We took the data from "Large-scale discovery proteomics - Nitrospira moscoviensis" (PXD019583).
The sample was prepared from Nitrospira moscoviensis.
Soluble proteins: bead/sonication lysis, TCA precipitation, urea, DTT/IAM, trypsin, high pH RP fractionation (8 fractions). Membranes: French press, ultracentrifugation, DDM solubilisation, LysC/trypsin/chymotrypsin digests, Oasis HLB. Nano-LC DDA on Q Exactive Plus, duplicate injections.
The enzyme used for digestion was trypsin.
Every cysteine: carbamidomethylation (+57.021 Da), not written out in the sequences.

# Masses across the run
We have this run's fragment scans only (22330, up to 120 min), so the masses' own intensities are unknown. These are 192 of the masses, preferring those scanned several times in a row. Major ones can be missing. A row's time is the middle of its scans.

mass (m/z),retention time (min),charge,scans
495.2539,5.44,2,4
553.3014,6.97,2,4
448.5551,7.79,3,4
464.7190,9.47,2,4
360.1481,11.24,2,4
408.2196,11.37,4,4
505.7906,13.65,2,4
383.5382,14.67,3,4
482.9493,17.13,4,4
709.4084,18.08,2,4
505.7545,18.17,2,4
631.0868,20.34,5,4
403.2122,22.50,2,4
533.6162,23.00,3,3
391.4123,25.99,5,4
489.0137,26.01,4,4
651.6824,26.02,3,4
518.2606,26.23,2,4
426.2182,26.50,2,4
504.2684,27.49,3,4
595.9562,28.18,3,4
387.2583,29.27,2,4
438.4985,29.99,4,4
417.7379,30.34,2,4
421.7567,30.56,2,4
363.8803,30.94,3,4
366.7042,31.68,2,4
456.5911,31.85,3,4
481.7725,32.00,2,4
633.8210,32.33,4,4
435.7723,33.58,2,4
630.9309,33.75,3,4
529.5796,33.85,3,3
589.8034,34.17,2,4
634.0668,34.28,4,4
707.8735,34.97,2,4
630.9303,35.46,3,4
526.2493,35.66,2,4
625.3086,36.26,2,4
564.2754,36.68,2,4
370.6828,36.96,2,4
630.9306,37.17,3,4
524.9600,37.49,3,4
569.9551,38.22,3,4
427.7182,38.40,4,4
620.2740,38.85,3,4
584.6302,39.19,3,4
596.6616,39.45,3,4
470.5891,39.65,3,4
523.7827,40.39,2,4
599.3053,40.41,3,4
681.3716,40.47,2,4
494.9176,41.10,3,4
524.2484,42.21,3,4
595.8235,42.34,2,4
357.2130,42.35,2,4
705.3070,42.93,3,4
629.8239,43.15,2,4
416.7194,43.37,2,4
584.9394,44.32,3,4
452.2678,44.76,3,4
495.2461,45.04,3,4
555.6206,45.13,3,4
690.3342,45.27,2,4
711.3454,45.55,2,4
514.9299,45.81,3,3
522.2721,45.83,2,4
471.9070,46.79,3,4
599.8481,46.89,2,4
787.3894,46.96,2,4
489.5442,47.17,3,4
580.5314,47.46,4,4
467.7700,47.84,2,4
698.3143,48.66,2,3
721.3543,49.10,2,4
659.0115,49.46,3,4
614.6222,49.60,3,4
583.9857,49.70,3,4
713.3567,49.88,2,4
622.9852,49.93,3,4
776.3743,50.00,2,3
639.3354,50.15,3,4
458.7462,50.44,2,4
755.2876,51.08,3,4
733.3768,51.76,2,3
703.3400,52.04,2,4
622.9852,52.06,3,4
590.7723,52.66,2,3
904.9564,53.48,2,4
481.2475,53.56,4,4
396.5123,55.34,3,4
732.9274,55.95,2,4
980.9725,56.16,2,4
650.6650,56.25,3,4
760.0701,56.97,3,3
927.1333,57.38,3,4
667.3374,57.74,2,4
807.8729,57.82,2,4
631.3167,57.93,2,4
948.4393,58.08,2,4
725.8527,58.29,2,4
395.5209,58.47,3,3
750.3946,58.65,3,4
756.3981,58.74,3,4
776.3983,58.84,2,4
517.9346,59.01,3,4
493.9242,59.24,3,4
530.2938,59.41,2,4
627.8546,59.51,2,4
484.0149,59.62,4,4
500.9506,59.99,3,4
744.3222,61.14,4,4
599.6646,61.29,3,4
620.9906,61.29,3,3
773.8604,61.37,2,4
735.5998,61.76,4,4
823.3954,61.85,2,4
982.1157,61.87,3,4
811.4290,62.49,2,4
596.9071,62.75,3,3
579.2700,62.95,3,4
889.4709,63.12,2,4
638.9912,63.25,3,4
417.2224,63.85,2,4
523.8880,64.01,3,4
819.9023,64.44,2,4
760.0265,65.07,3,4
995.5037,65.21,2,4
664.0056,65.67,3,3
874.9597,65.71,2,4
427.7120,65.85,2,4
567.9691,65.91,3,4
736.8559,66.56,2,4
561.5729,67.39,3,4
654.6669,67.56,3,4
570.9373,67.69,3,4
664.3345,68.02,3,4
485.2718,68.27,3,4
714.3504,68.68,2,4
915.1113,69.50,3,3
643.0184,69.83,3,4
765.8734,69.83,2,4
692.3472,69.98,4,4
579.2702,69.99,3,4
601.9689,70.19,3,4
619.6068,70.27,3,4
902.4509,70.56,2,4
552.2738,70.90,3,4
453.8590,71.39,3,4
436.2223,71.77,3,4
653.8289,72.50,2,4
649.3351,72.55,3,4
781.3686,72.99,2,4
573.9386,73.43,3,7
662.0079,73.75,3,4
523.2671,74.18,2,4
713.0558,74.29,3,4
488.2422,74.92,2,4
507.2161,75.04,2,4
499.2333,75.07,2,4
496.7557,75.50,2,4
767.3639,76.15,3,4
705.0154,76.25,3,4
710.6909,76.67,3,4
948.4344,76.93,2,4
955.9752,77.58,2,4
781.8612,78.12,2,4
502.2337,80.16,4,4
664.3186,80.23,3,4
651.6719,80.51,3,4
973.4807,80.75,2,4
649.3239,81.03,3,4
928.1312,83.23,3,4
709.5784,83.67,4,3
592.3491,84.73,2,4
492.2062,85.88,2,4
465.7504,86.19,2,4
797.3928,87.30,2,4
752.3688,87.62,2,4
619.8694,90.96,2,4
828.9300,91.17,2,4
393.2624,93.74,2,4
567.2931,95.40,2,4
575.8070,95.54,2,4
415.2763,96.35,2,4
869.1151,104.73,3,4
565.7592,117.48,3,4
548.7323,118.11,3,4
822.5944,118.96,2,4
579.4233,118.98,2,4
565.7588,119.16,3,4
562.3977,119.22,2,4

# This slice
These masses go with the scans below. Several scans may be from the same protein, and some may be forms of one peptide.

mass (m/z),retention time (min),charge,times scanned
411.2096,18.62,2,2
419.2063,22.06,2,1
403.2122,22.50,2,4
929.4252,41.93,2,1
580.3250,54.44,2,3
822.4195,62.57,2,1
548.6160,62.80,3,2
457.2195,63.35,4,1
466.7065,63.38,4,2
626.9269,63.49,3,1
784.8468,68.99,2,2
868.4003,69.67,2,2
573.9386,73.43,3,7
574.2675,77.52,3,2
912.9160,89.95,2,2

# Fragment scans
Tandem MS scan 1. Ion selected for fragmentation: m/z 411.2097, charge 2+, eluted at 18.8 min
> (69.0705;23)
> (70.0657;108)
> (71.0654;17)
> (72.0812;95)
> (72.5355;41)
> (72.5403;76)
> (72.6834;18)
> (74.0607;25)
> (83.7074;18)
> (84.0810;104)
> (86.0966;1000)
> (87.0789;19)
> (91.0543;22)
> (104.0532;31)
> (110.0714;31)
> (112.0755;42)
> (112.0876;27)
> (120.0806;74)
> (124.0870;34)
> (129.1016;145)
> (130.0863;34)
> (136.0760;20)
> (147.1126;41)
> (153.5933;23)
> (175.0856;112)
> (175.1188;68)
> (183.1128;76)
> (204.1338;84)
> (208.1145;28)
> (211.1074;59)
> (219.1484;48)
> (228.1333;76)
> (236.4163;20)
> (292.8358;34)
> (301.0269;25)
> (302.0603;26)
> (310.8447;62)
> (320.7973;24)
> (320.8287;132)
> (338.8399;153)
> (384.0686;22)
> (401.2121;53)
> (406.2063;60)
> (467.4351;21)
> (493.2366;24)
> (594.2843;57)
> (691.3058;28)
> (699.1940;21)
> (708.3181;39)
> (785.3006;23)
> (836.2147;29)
Ions assigned:
immonium L/I: 86.0966
y1-H2O: 129.1016
immonium K-NH3: 84.0810
y2: 204.1338
b2: 228.1333
y3: 406.2063
b2-NH3: 211.1074
y5: 594.2843
y1: 147.1126
y6: 708.3181
y1-NH3: 130.0863
y6-NH3: 691.3058
immonium T: 74.0607
y4: 493.2366
Possible sequences:
1. LNTSW[Oxidation]GK (probable, 90%)
From: Putative Nitrite oxidoreductase, alpha subunit (NITMOv2_4538, A0A0K2GJY5)

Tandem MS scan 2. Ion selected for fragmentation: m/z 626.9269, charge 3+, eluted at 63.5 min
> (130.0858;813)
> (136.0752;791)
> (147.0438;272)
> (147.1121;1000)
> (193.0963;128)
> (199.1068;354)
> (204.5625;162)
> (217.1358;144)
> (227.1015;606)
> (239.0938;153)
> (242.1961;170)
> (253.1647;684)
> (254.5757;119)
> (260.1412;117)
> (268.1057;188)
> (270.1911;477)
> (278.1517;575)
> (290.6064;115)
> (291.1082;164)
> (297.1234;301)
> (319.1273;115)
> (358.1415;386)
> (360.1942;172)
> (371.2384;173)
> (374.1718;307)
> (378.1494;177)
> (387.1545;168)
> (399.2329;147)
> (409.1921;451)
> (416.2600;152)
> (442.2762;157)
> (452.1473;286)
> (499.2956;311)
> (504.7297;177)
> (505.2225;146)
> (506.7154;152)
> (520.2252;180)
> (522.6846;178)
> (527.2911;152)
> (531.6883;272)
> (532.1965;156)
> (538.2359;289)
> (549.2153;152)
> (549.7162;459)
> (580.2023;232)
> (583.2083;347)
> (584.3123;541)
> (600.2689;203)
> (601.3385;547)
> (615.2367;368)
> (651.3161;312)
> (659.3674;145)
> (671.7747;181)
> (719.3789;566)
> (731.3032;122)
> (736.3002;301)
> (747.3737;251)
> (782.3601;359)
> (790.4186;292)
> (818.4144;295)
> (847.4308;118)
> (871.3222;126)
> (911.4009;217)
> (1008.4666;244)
Ions assigned:
y1: 147.1121
y1-NH3: 130.0858
immonium Y: 136.0752
b2-NH3: 253.1647
int PE: 227.1015
y2: 278.1517
b2: 270.1911
y3: 409.1921
int PEM: 358.1415
y6: 782.3601
int PE-CO: 199.1068
y5: 651.3161
int EMI: 374.1718
y4: 538.2359
b3: 452.1473
b4: 580.2023
y7: 911.4009
int PEMIE: 600.2689
y4-H2O: 520.2252
y8++: 504.7297
a2: 242.1961
b9++: 549.2153
b7: 871.3222
int PEMIEM: 731.3032
y2-H2O: 260.1412
b4++: 290.6064
Possible sequences:
1. LREQGYAPEMIEMMK with an iron(III) ion in place of three protons (+52.911 Da) (unlocalised) (probable, 90%)
From: Putative Nitrite oxidoreductase, alpha subunit (NITMOv2_4538, A0A0K2GJY5)

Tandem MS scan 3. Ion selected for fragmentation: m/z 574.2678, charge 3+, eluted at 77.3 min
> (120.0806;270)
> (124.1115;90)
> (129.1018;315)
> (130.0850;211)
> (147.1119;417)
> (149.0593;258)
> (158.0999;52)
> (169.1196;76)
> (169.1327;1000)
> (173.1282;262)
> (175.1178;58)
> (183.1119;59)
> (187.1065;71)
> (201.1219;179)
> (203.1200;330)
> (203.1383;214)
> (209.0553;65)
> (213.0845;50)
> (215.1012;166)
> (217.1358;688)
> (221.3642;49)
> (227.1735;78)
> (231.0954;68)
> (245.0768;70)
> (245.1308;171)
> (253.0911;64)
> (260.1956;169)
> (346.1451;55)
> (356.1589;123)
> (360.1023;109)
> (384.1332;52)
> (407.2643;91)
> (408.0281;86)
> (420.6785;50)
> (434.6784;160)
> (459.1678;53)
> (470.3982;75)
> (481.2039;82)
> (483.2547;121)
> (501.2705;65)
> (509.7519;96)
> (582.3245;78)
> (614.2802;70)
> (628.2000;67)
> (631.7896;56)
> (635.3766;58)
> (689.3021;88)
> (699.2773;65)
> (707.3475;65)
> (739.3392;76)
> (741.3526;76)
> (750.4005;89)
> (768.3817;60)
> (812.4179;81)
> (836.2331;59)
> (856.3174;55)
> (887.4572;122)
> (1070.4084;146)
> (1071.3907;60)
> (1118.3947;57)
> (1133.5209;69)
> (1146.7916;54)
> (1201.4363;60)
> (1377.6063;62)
Ions assigned:
a2: 217.1358
y1: 147.1119
y1-H2O: 129.1018
immonium F: 120.0806
y1-NH3: 130.0850
b2: 245.1308
y2: 260.1956
y7: 887.4572
int DEN[Deamidated]: 360.1023
y8++: 509.7519
y3: 407.2643
y6: 750.4005
y11++: 689.3021
int HDID: 481.2039
y9: 1133.5209
y11: 1377.6063
y5: 635.3766
y10++: 631.7896
int VDEN[Deamidated]: 459.1678
int N[Deamidated]MH: 384.1332
Possible sequences:
1. IMVDEN[Deamidated]MHDIDFLK (secure, 98%)
From: Putative Nitrite oxidoreductase, alpha subunit (NITMOv2_4538, A0A0K2GJY5)

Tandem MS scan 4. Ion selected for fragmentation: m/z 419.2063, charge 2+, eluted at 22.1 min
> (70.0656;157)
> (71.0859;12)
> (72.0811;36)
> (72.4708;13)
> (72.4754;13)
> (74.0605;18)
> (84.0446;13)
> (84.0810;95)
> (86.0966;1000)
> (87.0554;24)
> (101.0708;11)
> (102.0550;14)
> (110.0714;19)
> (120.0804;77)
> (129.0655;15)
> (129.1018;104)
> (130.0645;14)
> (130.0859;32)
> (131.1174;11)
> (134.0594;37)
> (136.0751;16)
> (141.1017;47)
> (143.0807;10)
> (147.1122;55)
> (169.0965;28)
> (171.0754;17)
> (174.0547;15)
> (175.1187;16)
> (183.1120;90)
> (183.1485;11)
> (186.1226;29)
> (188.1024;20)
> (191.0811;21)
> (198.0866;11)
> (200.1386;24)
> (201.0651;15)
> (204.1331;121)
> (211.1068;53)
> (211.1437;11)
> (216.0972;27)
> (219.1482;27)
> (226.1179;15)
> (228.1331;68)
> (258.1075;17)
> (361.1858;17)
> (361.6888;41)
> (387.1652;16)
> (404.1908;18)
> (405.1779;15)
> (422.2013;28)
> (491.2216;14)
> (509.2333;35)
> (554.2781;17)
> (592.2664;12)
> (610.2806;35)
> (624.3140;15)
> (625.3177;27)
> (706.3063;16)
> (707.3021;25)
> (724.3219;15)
Compared with scan 1, this peptide measures about 15.99 Da heavier. The peaks in common include scan 1's b2, y1 and y2. Moved by the same mass: scan 1's y3 to 422.2013, y4 to 509.2333, y5 to 610.2806, y6 to 724.3219.
Ions assigned:
immonium L/I: 86.0966
y2: 204.1331
y1-H2O: 129.1018
immonium K-NH3: 84.0810
b2: 228.1331
y1: 147.1122
b2-NH3: 211.1068
y5: 610.2806
y4: 509.2333
y1-NH3: 130.0859
y2-H2O: 186.1226
y3: 422.2013
int NT: 216.0972
y6-NH3: 707.3021
immonium N: 87.0554
a2: 200.1386
int NT-CO: 188.1024
immonium T: 74.0605
y3-H2O: 404.1908
y6-H2O: 706.3063
y6: 724.3219
y3-NH3: 405.1779
y4-H2O: 491.2216
y5-H2O: 592.2664
int NT-H2O: 198.0866
Possible sequences:
1. LNTSW[Dioxidation]GK (probable, 90%)
From: Putative Nitrite oxidoreductase, alpha subunit (NITMOv2_4538, A0A0K2GJY5)

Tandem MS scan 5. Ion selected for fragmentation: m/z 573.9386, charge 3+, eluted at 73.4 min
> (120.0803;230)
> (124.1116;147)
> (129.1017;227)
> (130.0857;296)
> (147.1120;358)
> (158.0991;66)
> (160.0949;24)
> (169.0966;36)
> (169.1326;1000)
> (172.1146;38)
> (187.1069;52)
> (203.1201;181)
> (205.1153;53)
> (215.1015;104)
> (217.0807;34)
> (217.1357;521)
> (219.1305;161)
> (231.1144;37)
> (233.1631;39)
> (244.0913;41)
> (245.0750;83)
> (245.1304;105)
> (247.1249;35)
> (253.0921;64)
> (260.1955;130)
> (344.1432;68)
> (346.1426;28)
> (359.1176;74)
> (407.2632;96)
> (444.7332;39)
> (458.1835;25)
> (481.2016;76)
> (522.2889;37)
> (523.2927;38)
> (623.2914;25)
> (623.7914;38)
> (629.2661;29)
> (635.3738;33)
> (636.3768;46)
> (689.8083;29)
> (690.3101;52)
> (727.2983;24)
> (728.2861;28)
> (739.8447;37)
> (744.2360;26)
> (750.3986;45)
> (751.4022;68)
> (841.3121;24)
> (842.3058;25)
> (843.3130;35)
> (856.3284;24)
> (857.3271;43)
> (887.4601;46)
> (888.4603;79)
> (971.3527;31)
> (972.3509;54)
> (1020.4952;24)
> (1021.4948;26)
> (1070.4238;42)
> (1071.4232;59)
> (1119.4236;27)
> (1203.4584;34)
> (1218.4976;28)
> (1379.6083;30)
Against scan 3, this peptide measures about 0.99 Da lighter. The peaks in common include scan 3's b2, y1, y2, y3, y5, y6 and y7.
Ions assigned:
a2: 217.1357
y1: 147.1120
y1-NH3: 130.0857
immonium F: 120.0803
y1-H2O: 129.1017
y2: 260.1955
b2: 245.1304
y3: 407.2632
int HDID: 481.2016
int DEN: 359.1176
int VDE: 344.1432
y7: 887.4601
y6: 750.3986
y4: 522.2889
y5: 635.3738
int MVD: 346.1426
int VDEN: 458.1835
Possible sequences:
1. IMVDENMHDIDFLK (secure, 99%)
From: Putative Nitrite oxidoreductase, alpha subunit (NITMOv2_4538, A0A0K2GJY5)

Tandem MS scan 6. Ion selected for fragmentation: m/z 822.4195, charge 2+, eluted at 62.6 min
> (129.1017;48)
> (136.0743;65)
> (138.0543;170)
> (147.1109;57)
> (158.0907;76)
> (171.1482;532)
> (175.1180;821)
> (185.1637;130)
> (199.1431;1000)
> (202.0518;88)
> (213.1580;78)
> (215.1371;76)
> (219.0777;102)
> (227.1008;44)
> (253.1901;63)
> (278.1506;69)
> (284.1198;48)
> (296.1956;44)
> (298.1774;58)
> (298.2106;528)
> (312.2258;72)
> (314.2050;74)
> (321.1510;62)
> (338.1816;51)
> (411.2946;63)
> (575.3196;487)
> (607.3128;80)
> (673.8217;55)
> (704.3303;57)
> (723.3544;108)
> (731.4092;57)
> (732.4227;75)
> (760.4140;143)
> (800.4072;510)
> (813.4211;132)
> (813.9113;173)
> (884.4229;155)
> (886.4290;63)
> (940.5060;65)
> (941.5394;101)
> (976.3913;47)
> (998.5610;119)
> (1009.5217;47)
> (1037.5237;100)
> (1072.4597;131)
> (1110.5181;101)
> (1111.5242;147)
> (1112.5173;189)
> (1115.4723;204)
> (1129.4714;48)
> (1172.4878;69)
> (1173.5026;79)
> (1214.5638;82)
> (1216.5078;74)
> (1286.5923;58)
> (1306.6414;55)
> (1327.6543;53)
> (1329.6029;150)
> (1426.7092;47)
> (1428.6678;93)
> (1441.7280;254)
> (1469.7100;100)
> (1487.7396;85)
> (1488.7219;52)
Ions assigned:
b2: 199.1431
y1: 175.1180
a2: 171.1482
b3: 298.2106
a13: 1441.7280
y9-NH3: 1115.4723
precursor-NH3++: 813.9113
y7: 884.4229
y11-NH3: 1329.6029
b7: 760.4140
precursor-H2O++: 813.4211
int VI-CO: 185.1637
y12++: 723.3544
b9: 1037.5237
b13: 1469.7100
y12-NH3: 1428.6678
y5: 607.3128
int VI: 213.1580
y1-NH3: 158.0907
int IT: 215.1371
a7: 732.4227
int VIT: 314.2050
y10-NH3: 1216.5078
int VVI: 312.2258
immonium Y: 136.0743
b4: 411.2946
y2-NH3: 321.1510
y6-NH3: 704.3303
y11++: 673.8217
b12: 1306.6414
y2: 338.1816
a9: 1009.5217
int VIT-H2O: 296.1956
Possible sequences:
1. VVVITPEYNPTAYR, carrying a sodium ion in place of a proton (+21.982 Da) at an undetermined site (probable, 90%)
From: Putative Nitrite oxidoreductase, alpha subunit (NITMOv2_4538, A0A0K2GJY5)

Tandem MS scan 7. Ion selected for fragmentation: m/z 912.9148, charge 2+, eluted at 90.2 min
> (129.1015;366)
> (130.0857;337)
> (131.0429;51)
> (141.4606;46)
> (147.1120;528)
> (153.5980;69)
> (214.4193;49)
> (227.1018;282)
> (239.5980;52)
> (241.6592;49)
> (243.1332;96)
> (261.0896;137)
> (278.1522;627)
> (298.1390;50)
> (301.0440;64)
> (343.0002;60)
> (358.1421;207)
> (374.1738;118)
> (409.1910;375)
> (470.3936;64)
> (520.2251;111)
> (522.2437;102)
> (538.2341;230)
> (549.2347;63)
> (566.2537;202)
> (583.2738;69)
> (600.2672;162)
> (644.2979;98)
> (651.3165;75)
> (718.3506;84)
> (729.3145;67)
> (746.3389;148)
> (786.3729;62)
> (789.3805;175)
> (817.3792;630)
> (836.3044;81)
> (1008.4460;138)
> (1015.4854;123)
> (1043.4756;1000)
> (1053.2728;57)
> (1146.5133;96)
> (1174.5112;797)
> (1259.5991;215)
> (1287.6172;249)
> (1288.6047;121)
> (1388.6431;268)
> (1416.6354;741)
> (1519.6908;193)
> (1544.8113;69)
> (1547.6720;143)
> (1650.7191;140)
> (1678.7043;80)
Ions assigned:
b9: 1043.4756
b10: 1174.5112
b12: 1416.6354
y2: 278.1522
y1: 147.1120
y3: 409.1910
y1-H2O: 129.1015
y1-NH3: 130.0857
a12: 1388.6431
y4: 538.2341
a13: 1519.6908
b13: 1547.6720
a14: 1650.7191
int EM: 261.0896
int EMI: 374.1738
y4-H2O: 520.2251
b9++: 522.2437
b11++: 644.2979
a10: 1146.5133
int IE: 243.1332
b14: 1678.7043
y5: 651.3165
Possible sequences:
1. LREQ[Ammonia-loss]GYAP[Oxidation]EMIEMMK (outside chance, 25%)
2. LREQ[Ammonia-loss]GYAPEM[Oxidation]IEMMK (outside chance, 15%)
From: Putative Nitrite oxidoreductase, alpha subunit (NITMOv2_4538, A0A0K2GJY5), if the peptide is right

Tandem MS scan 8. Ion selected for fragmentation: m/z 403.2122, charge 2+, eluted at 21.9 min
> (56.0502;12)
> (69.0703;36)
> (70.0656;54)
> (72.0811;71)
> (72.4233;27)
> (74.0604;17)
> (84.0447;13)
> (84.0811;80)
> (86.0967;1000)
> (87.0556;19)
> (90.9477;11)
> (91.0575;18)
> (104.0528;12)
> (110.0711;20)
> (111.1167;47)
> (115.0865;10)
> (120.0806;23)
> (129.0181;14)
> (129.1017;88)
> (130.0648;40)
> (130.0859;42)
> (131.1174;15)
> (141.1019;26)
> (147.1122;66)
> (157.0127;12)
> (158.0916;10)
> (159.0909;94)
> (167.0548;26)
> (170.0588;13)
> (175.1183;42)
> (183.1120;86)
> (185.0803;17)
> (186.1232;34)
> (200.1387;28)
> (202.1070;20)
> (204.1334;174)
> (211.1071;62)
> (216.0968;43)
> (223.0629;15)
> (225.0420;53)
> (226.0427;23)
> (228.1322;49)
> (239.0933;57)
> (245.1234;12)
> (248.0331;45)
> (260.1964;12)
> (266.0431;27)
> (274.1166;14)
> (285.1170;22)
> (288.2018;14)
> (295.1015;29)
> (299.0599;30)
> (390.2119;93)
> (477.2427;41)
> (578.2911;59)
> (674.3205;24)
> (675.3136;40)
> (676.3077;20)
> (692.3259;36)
Against scan 1, this peptide measures about 16.00 Da lighter. Shared peaks include that scan's b2, y1 and y2. Shifted by that mass: that scan's y3 to 390.2119, y4 to 477.2427, y5 to 578.2911.
Ions assigned:
immonium L/I: 86.0967
y2: 204.1334
immonium W: 159.0909
y3: 390.2119
y1-H2O: 129.1017
immonium K-NH3: 84.0811
y1: 147.1122
b2-NH3: 211.1071
y5: 578.2911
b2: 228.1322
int NT: 216.0968
y1-NH3: 130.0859
y4: 477.2427
y6-NH3: 675.3136
y2-H2O: 186.1232
a2: 200.1387
y6-H2O: 674.3205
immonium N: 87.0556
immonium T: 74.0604
int SW: 274.1166
Possible sequences:
1. LNTSWGK (secure, 99%)
From: Putative Nitrite oxidoreductase, alpha subunit (NITMOv2_4538, A0A0K2GJY5)

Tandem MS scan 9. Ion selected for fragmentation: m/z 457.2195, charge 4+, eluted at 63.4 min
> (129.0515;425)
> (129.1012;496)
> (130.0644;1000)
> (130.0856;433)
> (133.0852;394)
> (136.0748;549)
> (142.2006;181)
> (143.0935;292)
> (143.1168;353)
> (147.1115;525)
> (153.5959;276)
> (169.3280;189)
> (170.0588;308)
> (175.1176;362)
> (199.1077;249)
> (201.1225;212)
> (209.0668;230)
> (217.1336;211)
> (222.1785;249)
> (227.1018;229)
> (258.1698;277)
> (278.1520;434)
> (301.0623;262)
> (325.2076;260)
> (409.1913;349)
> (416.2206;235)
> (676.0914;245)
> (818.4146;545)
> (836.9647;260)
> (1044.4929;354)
Compared with scan 2, this peptide measures about 52.91 Da lighter. The peaks in common include scan 2's y1, y2 and y3. Shifted by that mass: that scan's b7 to 818.4146.
Ions assigned:
immonium Y: 136.0748
b7: 818.4146
y1: 147.1115
y1-H2O: 129.1012
y2: 278.1520
y1-NH3: 130.0856
b9: 1044.4929
y3: 409.1913
Possible sequences:
1. LREQGYAPEMIEMMK (probable, 90%)
From: Putative Nitrite oxidoreductase, alpha subunit (NITMOv2_4538, A0A0K2GJY5)

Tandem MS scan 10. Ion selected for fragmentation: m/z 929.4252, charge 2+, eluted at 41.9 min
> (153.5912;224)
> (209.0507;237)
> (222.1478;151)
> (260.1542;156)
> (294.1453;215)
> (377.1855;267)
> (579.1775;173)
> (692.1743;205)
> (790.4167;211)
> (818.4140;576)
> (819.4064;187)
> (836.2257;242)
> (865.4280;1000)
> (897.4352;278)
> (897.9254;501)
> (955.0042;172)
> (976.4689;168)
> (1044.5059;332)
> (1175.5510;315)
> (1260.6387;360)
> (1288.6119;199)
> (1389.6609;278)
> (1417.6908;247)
Ions assigned:
b7: 818.4140
a11: 1260.6387
b9: 1044.5059
b10: 1175.5510
y3-CH4SO: 377.1855
b12: 1417.6908
y2: 294.1453
a7: 790.4167
b11: 1288.6119
Possible sequences:
1. LREQGYAPEMIEM[Oxidation]M[Oxidation]K (probable, 85%)
From: Putative Nitrite oxidoreductase, alpha subunit (NITMOv2_4538, A0A0K2GJY5)

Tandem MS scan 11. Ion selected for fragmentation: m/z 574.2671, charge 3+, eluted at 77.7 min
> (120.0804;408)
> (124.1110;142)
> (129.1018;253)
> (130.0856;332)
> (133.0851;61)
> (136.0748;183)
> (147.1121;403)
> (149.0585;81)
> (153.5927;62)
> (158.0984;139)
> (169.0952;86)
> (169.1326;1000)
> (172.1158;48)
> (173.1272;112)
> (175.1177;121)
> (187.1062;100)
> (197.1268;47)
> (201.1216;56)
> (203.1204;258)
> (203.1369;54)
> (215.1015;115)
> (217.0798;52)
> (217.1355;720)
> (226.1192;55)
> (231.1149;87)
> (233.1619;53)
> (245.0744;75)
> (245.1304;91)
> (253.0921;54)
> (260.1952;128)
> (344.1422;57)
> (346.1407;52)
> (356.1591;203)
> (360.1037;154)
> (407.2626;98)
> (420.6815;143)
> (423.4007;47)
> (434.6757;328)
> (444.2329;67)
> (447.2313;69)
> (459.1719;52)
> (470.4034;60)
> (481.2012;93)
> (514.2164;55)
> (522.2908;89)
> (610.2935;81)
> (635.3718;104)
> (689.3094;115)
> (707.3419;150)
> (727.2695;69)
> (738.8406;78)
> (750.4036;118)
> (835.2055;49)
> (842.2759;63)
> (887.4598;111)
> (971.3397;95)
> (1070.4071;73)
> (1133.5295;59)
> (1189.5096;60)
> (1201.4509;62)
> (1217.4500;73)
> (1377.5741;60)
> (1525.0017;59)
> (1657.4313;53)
Same precursor as scan 3 and at about the same time. Recurring here: that scan's y1, y2, y3, y5, y6, y7, y9 and y11++.
Ions assigned:
a2: 217.1355
immonium F: 120.0804
y1: 147.1121
y1-NH3: 130.0856
y1-H2O: 129.1018
int DEN[Deamidated]: 360.1037
y2: 260.1952
y6: 750.4036
y11++: 689.3094
y7: 887.4598
y5: 635.3718
y3: 407.2626
int HDID: 481.2012
b2: 245.1304
y4: 522.2908
y12++: 738.8406
y7++: 444.2329
y11: 1377.5741
y9: 1133.5295
int VDE: 344.1422
int MVD: 346.1407
int VDEN[Deamidated]: 459.1719
Possible sequences:
1. IMVDEN[Deamidated]MHDIDFLK (secure, 98%)
From: Putative Nitrite oxidoreductase, alpha subunit (NITMOv2_4538, A0A0K2GJY5)

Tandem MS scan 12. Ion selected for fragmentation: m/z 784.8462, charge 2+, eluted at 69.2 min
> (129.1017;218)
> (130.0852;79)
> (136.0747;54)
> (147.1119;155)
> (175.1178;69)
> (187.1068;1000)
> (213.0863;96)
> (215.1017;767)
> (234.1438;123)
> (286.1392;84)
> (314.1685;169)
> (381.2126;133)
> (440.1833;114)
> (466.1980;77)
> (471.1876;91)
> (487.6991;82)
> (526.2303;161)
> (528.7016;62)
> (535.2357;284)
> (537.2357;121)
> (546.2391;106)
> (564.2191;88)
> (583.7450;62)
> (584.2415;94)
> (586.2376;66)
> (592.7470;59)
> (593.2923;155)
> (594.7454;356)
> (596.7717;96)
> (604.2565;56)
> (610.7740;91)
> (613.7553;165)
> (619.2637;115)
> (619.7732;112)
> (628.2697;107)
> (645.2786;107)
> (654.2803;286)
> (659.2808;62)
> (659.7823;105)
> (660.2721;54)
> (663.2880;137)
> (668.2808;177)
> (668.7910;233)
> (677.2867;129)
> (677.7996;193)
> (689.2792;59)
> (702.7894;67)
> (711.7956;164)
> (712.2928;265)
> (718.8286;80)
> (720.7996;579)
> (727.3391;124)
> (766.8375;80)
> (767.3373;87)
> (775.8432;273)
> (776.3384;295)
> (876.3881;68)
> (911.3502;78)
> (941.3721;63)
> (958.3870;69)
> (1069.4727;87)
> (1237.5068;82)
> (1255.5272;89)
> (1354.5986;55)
Ions assigned: no ion series assigned
Possible sequences: no peptide assigned

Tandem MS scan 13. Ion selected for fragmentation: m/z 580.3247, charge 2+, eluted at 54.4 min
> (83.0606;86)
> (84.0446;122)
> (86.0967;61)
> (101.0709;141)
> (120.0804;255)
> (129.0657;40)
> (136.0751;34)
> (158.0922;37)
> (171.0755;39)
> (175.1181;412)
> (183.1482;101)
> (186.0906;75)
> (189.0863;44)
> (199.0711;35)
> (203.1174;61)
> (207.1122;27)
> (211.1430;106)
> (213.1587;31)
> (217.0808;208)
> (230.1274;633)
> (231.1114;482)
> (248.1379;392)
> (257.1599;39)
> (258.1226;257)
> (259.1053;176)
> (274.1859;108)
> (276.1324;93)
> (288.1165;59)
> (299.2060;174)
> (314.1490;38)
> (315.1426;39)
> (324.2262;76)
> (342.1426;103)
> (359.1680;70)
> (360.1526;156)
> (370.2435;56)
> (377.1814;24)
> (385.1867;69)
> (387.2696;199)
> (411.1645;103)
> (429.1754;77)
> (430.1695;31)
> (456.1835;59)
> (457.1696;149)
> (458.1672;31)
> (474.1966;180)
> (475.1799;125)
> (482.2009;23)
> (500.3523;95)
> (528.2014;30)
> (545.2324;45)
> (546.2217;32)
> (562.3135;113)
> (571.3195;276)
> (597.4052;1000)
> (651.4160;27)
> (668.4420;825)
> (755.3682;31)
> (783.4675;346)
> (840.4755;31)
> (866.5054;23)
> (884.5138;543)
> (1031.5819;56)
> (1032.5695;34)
Ions assigned:
y5: 597.4052
y6: 668.4420
y8: 884.5138
y1: 175.1181
a2: 248.1379
y7: 783.4675
precursor-H2O++: 571.3195
b2-H2O: 258.1226
immonium F: 120.0804
int TD: 217.0808
y3: 387.2696
b4-H2O: 474.1966
b2-NH3: 259.1053
y5++: 299.2060
b3-NH3: 360.1526
a1: 101.0709
b4-NH3: 475.1799
immonium Q-NH3: 84.0446
y2: 274.1859
int PI: 211.1430
int PI-CO: 183.1482
y4: 500.3523
b2: 276.1324
int PIL: 324.2262
b3-H2O: 359.1680
immonium L/I: 86.0967
int TDA: 288.1165
y3-NH3: 370.2435
y9: 1031.5819
b5-H2O: 545.2324
int TD-CO: 189.0863
y2-NH3: 257.1599
y1-NH3: 158.0922
int TD-H2O: 199.0711
b5-NH3: 546.2217
int LV: 213.1587
b7-H2O: 755.3682
y6-NH3: 651.4160
b3: 377.1814
y8-H2O: 866.5054
Possible sequences:
1. QFTDAPILVR (secure, 99%)
From: Putative Nitrite oxidoreductase, alpha subunit (NITMOv2_4538, A0A0K2GJY5)

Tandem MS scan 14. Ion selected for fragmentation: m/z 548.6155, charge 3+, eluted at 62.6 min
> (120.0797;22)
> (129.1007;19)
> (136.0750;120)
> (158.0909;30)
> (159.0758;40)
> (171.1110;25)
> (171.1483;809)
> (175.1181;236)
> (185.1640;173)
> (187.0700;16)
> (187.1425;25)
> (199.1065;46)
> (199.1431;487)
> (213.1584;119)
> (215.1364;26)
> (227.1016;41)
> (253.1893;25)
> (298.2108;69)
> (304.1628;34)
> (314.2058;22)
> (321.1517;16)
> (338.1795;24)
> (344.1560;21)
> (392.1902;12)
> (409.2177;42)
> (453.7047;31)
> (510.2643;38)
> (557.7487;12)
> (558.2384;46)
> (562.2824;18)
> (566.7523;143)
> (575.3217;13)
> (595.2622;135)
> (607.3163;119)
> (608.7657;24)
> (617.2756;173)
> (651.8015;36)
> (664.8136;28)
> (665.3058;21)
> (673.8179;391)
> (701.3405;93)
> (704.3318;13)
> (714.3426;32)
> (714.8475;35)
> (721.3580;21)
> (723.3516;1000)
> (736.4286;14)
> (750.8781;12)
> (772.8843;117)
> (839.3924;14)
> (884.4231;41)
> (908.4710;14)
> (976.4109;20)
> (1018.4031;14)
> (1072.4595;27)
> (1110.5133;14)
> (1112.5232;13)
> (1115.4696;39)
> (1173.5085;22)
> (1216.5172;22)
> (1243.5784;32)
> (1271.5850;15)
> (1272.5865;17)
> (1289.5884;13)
The same neutral mass as scan 6, at another charge and at about the same time. Recurring here: that scan's b2, b3, y1, y2, y5, y7, y11++ and y12++.
Ions assigned:
y12++: 723.3516
a2: 171.1483
b2: 199.1431
y11++: 673.8179
y1: 175.1181
int VI-CO: 185.1640
y10++: 617.2756
y9++: 566.7523
immonium Y: 136.0750
int VI: 213.1584
y5: 607.3163
y13++: 772.8843
b3: 298.2108
y9-NH3++: 558.2384
int TP: 199.1065
y3: 409.2177
y7: 884.4231
y9-NH3: 1115.4696
y4: 510.2643
y12-H2O++ isotope: 714.8475
y5++: 304.1628
y12-H2O++: 714.3426
y1-NH3: 158.0909
y11-H2O++: 664.8136
int IT: 215.1364
int IT-CO: 187.1425
int TP-CO: 171.1110
y10-NH3++: 608.7657
y2: 338.1795
y10-NH3: 1216.5172
int VIT: 314.2058
y6: 721.3580
y11-NH3++: 665.3058
y2-NH3: 321.1517
y6-NH3: 704.3318
y3-NH3: 392.1902
y9-H2O++: 557.7487
Possible sequences:
1. VVVITPEYNPTAYR, carrying a sodium ion in place of a proton (+21.982 Da) at an undetermined site (probable, 90%)
From: Putative Nitrite oxidoreductase, alpha subunit (NITMOv2_4538, A0A0K2GJY5)

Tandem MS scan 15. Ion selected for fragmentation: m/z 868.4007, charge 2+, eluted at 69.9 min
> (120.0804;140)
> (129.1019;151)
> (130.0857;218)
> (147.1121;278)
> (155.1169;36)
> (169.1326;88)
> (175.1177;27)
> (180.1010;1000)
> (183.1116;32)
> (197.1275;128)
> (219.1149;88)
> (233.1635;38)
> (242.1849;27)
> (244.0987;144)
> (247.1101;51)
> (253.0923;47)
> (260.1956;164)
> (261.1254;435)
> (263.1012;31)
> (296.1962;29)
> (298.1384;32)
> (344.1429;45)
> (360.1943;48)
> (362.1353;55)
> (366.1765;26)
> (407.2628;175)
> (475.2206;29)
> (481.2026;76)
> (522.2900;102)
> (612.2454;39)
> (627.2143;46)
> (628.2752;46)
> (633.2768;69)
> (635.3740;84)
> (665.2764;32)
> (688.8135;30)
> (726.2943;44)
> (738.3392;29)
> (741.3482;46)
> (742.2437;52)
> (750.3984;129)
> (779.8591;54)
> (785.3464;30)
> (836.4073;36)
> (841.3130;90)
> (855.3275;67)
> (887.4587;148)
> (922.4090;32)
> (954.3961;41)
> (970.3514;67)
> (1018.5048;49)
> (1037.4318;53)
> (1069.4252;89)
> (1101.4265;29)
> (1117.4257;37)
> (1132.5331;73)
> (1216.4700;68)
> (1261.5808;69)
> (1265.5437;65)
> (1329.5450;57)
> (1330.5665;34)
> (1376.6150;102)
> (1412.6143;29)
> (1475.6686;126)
Against scan 5, the neutral mass is about 15.99 Da heavier. Shared peaks include scan 5's y1, y2, y3, y4, y5, y6 and y7. Moved by the same mass: scan 5's b2 to 261.1254.
Ions assigned:
b2: 261.1254
y1: 147.1121
y1-NH3: 130.0857
y3: 407.2628
y2: 260.1956
y1-H2O: 129.1019
y7: 887.4587
immonium F: 120.0804
y6: 750.3984
b2-CH4SO: 197.1275
y12: 1475.6686
y4: 522.2900
y11: 1376.6150
int M[Oxidation]V-CO: 219.1149
y5: 635.3740
int HDID: 481.2026
y9: 1132.5331
y10: 1261.5808
b11-CH4SO: 1265.5437
b11: 1329.5450
int M[Oxidation]VD: 362.1353
b9-CH4SO: 1037.4318
int M[Oxidation]V: 247.1101
y8: 1018.5048
b3: 360.1943
int HD: 253.0923
int VDE: 344.1429
precursor-CH4SO++: 836.4073
b11++: 665.2764
b8-CH4SO: 922.4090
int DF: 263.1012
b7-CH4SO: 785.3464
y11++: 688.8135
y12++: 738.3392
b12-CH4SO: 1412.6143
b4: 475.2206
b9: 1101.4265
b3-CH4SO: 296.1962
y2-H2O: 242.1849
int HDI: 366.1765
Possible sequences:
1. IM[Oxidation]VDENMHDIDFLK (secure, 99%)
From: Putative Nitrite oxidoreductase, alpha subunit (NITMOv2_4538, A0A0K2GJY5)

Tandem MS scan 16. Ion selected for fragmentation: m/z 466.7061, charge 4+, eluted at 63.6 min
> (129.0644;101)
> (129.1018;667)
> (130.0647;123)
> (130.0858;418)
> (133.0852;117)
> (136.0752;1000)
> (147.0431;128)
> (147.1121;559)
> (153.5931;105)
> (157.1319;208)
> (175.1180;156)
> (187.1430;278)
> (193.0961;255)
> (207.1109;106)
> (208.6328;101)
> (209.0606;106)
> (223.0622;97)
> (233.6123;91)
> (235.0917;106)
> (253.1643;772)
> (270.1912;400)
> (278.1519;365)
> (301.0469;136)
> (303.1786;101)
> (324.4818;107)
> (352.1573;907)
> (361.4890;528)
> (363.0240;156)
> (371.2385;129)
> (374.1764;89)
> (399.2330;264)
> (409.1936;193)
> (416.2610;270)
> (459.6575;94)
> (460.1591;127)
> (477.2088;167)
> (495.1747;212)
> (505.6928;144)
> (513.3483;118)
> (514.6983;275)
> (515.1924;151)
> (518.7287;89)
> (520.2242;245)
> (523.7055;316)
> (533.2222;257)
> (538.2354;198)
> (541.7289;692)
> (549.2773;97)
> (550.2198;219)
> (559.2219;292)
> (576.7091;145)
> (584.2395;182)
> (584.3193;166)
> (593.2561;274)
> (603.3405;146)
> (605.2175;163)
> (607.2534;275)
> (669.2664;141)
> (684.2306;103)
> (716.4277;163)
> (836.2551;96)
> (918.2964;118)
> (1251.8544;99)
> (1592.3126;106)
Relative to scan 9, the neutral mass is about 37.95 Da heavier. Recurring here: that scan's y1, y2 and y3.
Ions assigned:
immonium Y: 136.0752
b2-NH3: 253.1643
b9++: 541.7289
y1-H2O: 129.1018
y1: 147.1121
y1-NH3: 130.0858
b2: 270.1912
y2: 278.1519
y8++: 523.7055
y9++: 559.2219
b10++: 607.2534
y8-H2O++: 514.6983
b3: 399.2330
b9-NH3++: 533.2222
y4-H2O: 520.2242
y9-H2O++: 550.2198
y4: 538.2354
y3: 409.1936
y14+++: 584.2395
b5: 584.3193
y8-NH3++: 515.1924
y11++: 669.2664
a3: 371.2385
int MIE: 374.1764
Possible sequences:
1. LREQGYAPEMIEMMK and a calcium ion in place of two protons (+37.947 Da), position not fixed by the fragments (probable, 90%)
From: Putative Nitrite oxidoreductase, alpha subunit (NITMOv2_4538, A0A0K2GJY5)

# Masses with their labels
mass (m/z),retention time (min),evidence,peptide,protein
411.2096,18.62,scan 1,LNTSW[Oxidation]GK,"Putative Nitrite oxidoreductase, alpha subunit (A0A0K2GJY5)"
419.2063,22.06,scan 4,LNTSW[Dioxidation]GK,"Putative Nitrite oxidoreductase, alpha subunit (A0A0K2GJY5)"
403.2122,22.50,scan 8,LNTSWGK,"Putative Nitrite oxidoreductase, alpha subunit (A0A0K2GJY5)"
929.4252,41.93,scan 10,LREQGYAPEMIEM[Oxidation]M[Oxidation]K,"Putative Nitrite oxidoreductase, alpha subunit (A0A0K2GJY5)"
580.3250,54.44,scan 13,QFTDAPILVR,"Putative Nitrite oxidoreductase, alpha subunit (A0A0K2GJY5)"
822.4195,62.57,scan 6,"VVVITPEYNPTAYR and a sodium ion in place of a proton (+21.982 Da), position not fixed by the fragments","Putative Nitrite oxidoreductase, alpha subunit (A0A0K2GJY5)"
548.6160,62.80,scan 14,VVVITPEYNPTAYR with a sodium ion in place of a proton (+21.982 Da) (unlocalised),"Putative Nitrite oxidoreductase, alpha subunit (A0A0K2GJY5)"
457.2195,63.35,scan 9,LREQGYAPEMIEMMK,"Putative Nitrite oxidoreductase, alpha subunit (A0A0K2GJY5)"
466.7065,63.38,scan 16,LREQGYAPEMIEMMK + a calcium ion in place of two protons (+37.947 Da) (site open),"Putative Nitrite oxidoreductase, alpha subunit (A0A0K2GJY5)"
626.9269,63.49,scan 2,"LREQGYAPEMIEMMK plus an iron(III) ion in place of three protons (+52.911 Da), site not determined","Putative Nitrite oxidoreductase, alpha subunit (A0A0K2GJY5)"
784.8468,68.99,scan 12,unlabelled,-
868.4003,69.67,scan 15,IM[Oxidation]VDENMHDIDFLK,"Putative Nitrite oxidoreductase, alpha subunit (A0A0K2GJY5)"
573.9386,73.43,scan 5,IMVDENMHDIDFLK,"Putative Nitrite oxidoreductase, alpha subunit (A0A0K2GJY5)"
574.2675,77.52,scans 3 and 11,IMVDEN[Deamidated]MHDIDFLK,"Putative Nitrite oxidoreductase, alpha subunit (A0A0K2GJY5)"
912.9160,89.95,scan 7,LREQ[Ammonia-loss]GYAP[Oxidation]EMIEMMK (only a guess),"Putative Nitrite oxidoreductase, alpha subunit (A0A0K2GJY5), if the peptide is right"

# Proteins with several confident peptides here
- Scans 1, 2, 3, 4, 5, 6, 8, 9, 10, 11, 13, 14, 15 and 16: 5 peptides of Putative Nitrite oxidoreductase, alpha subunit (NITMOv2_4538, A0A0K2GJY5). These scans cover residues 201-215, 302-308, 331-344 and 366-389 of its 1145 residues. Scan 7 may belong here too.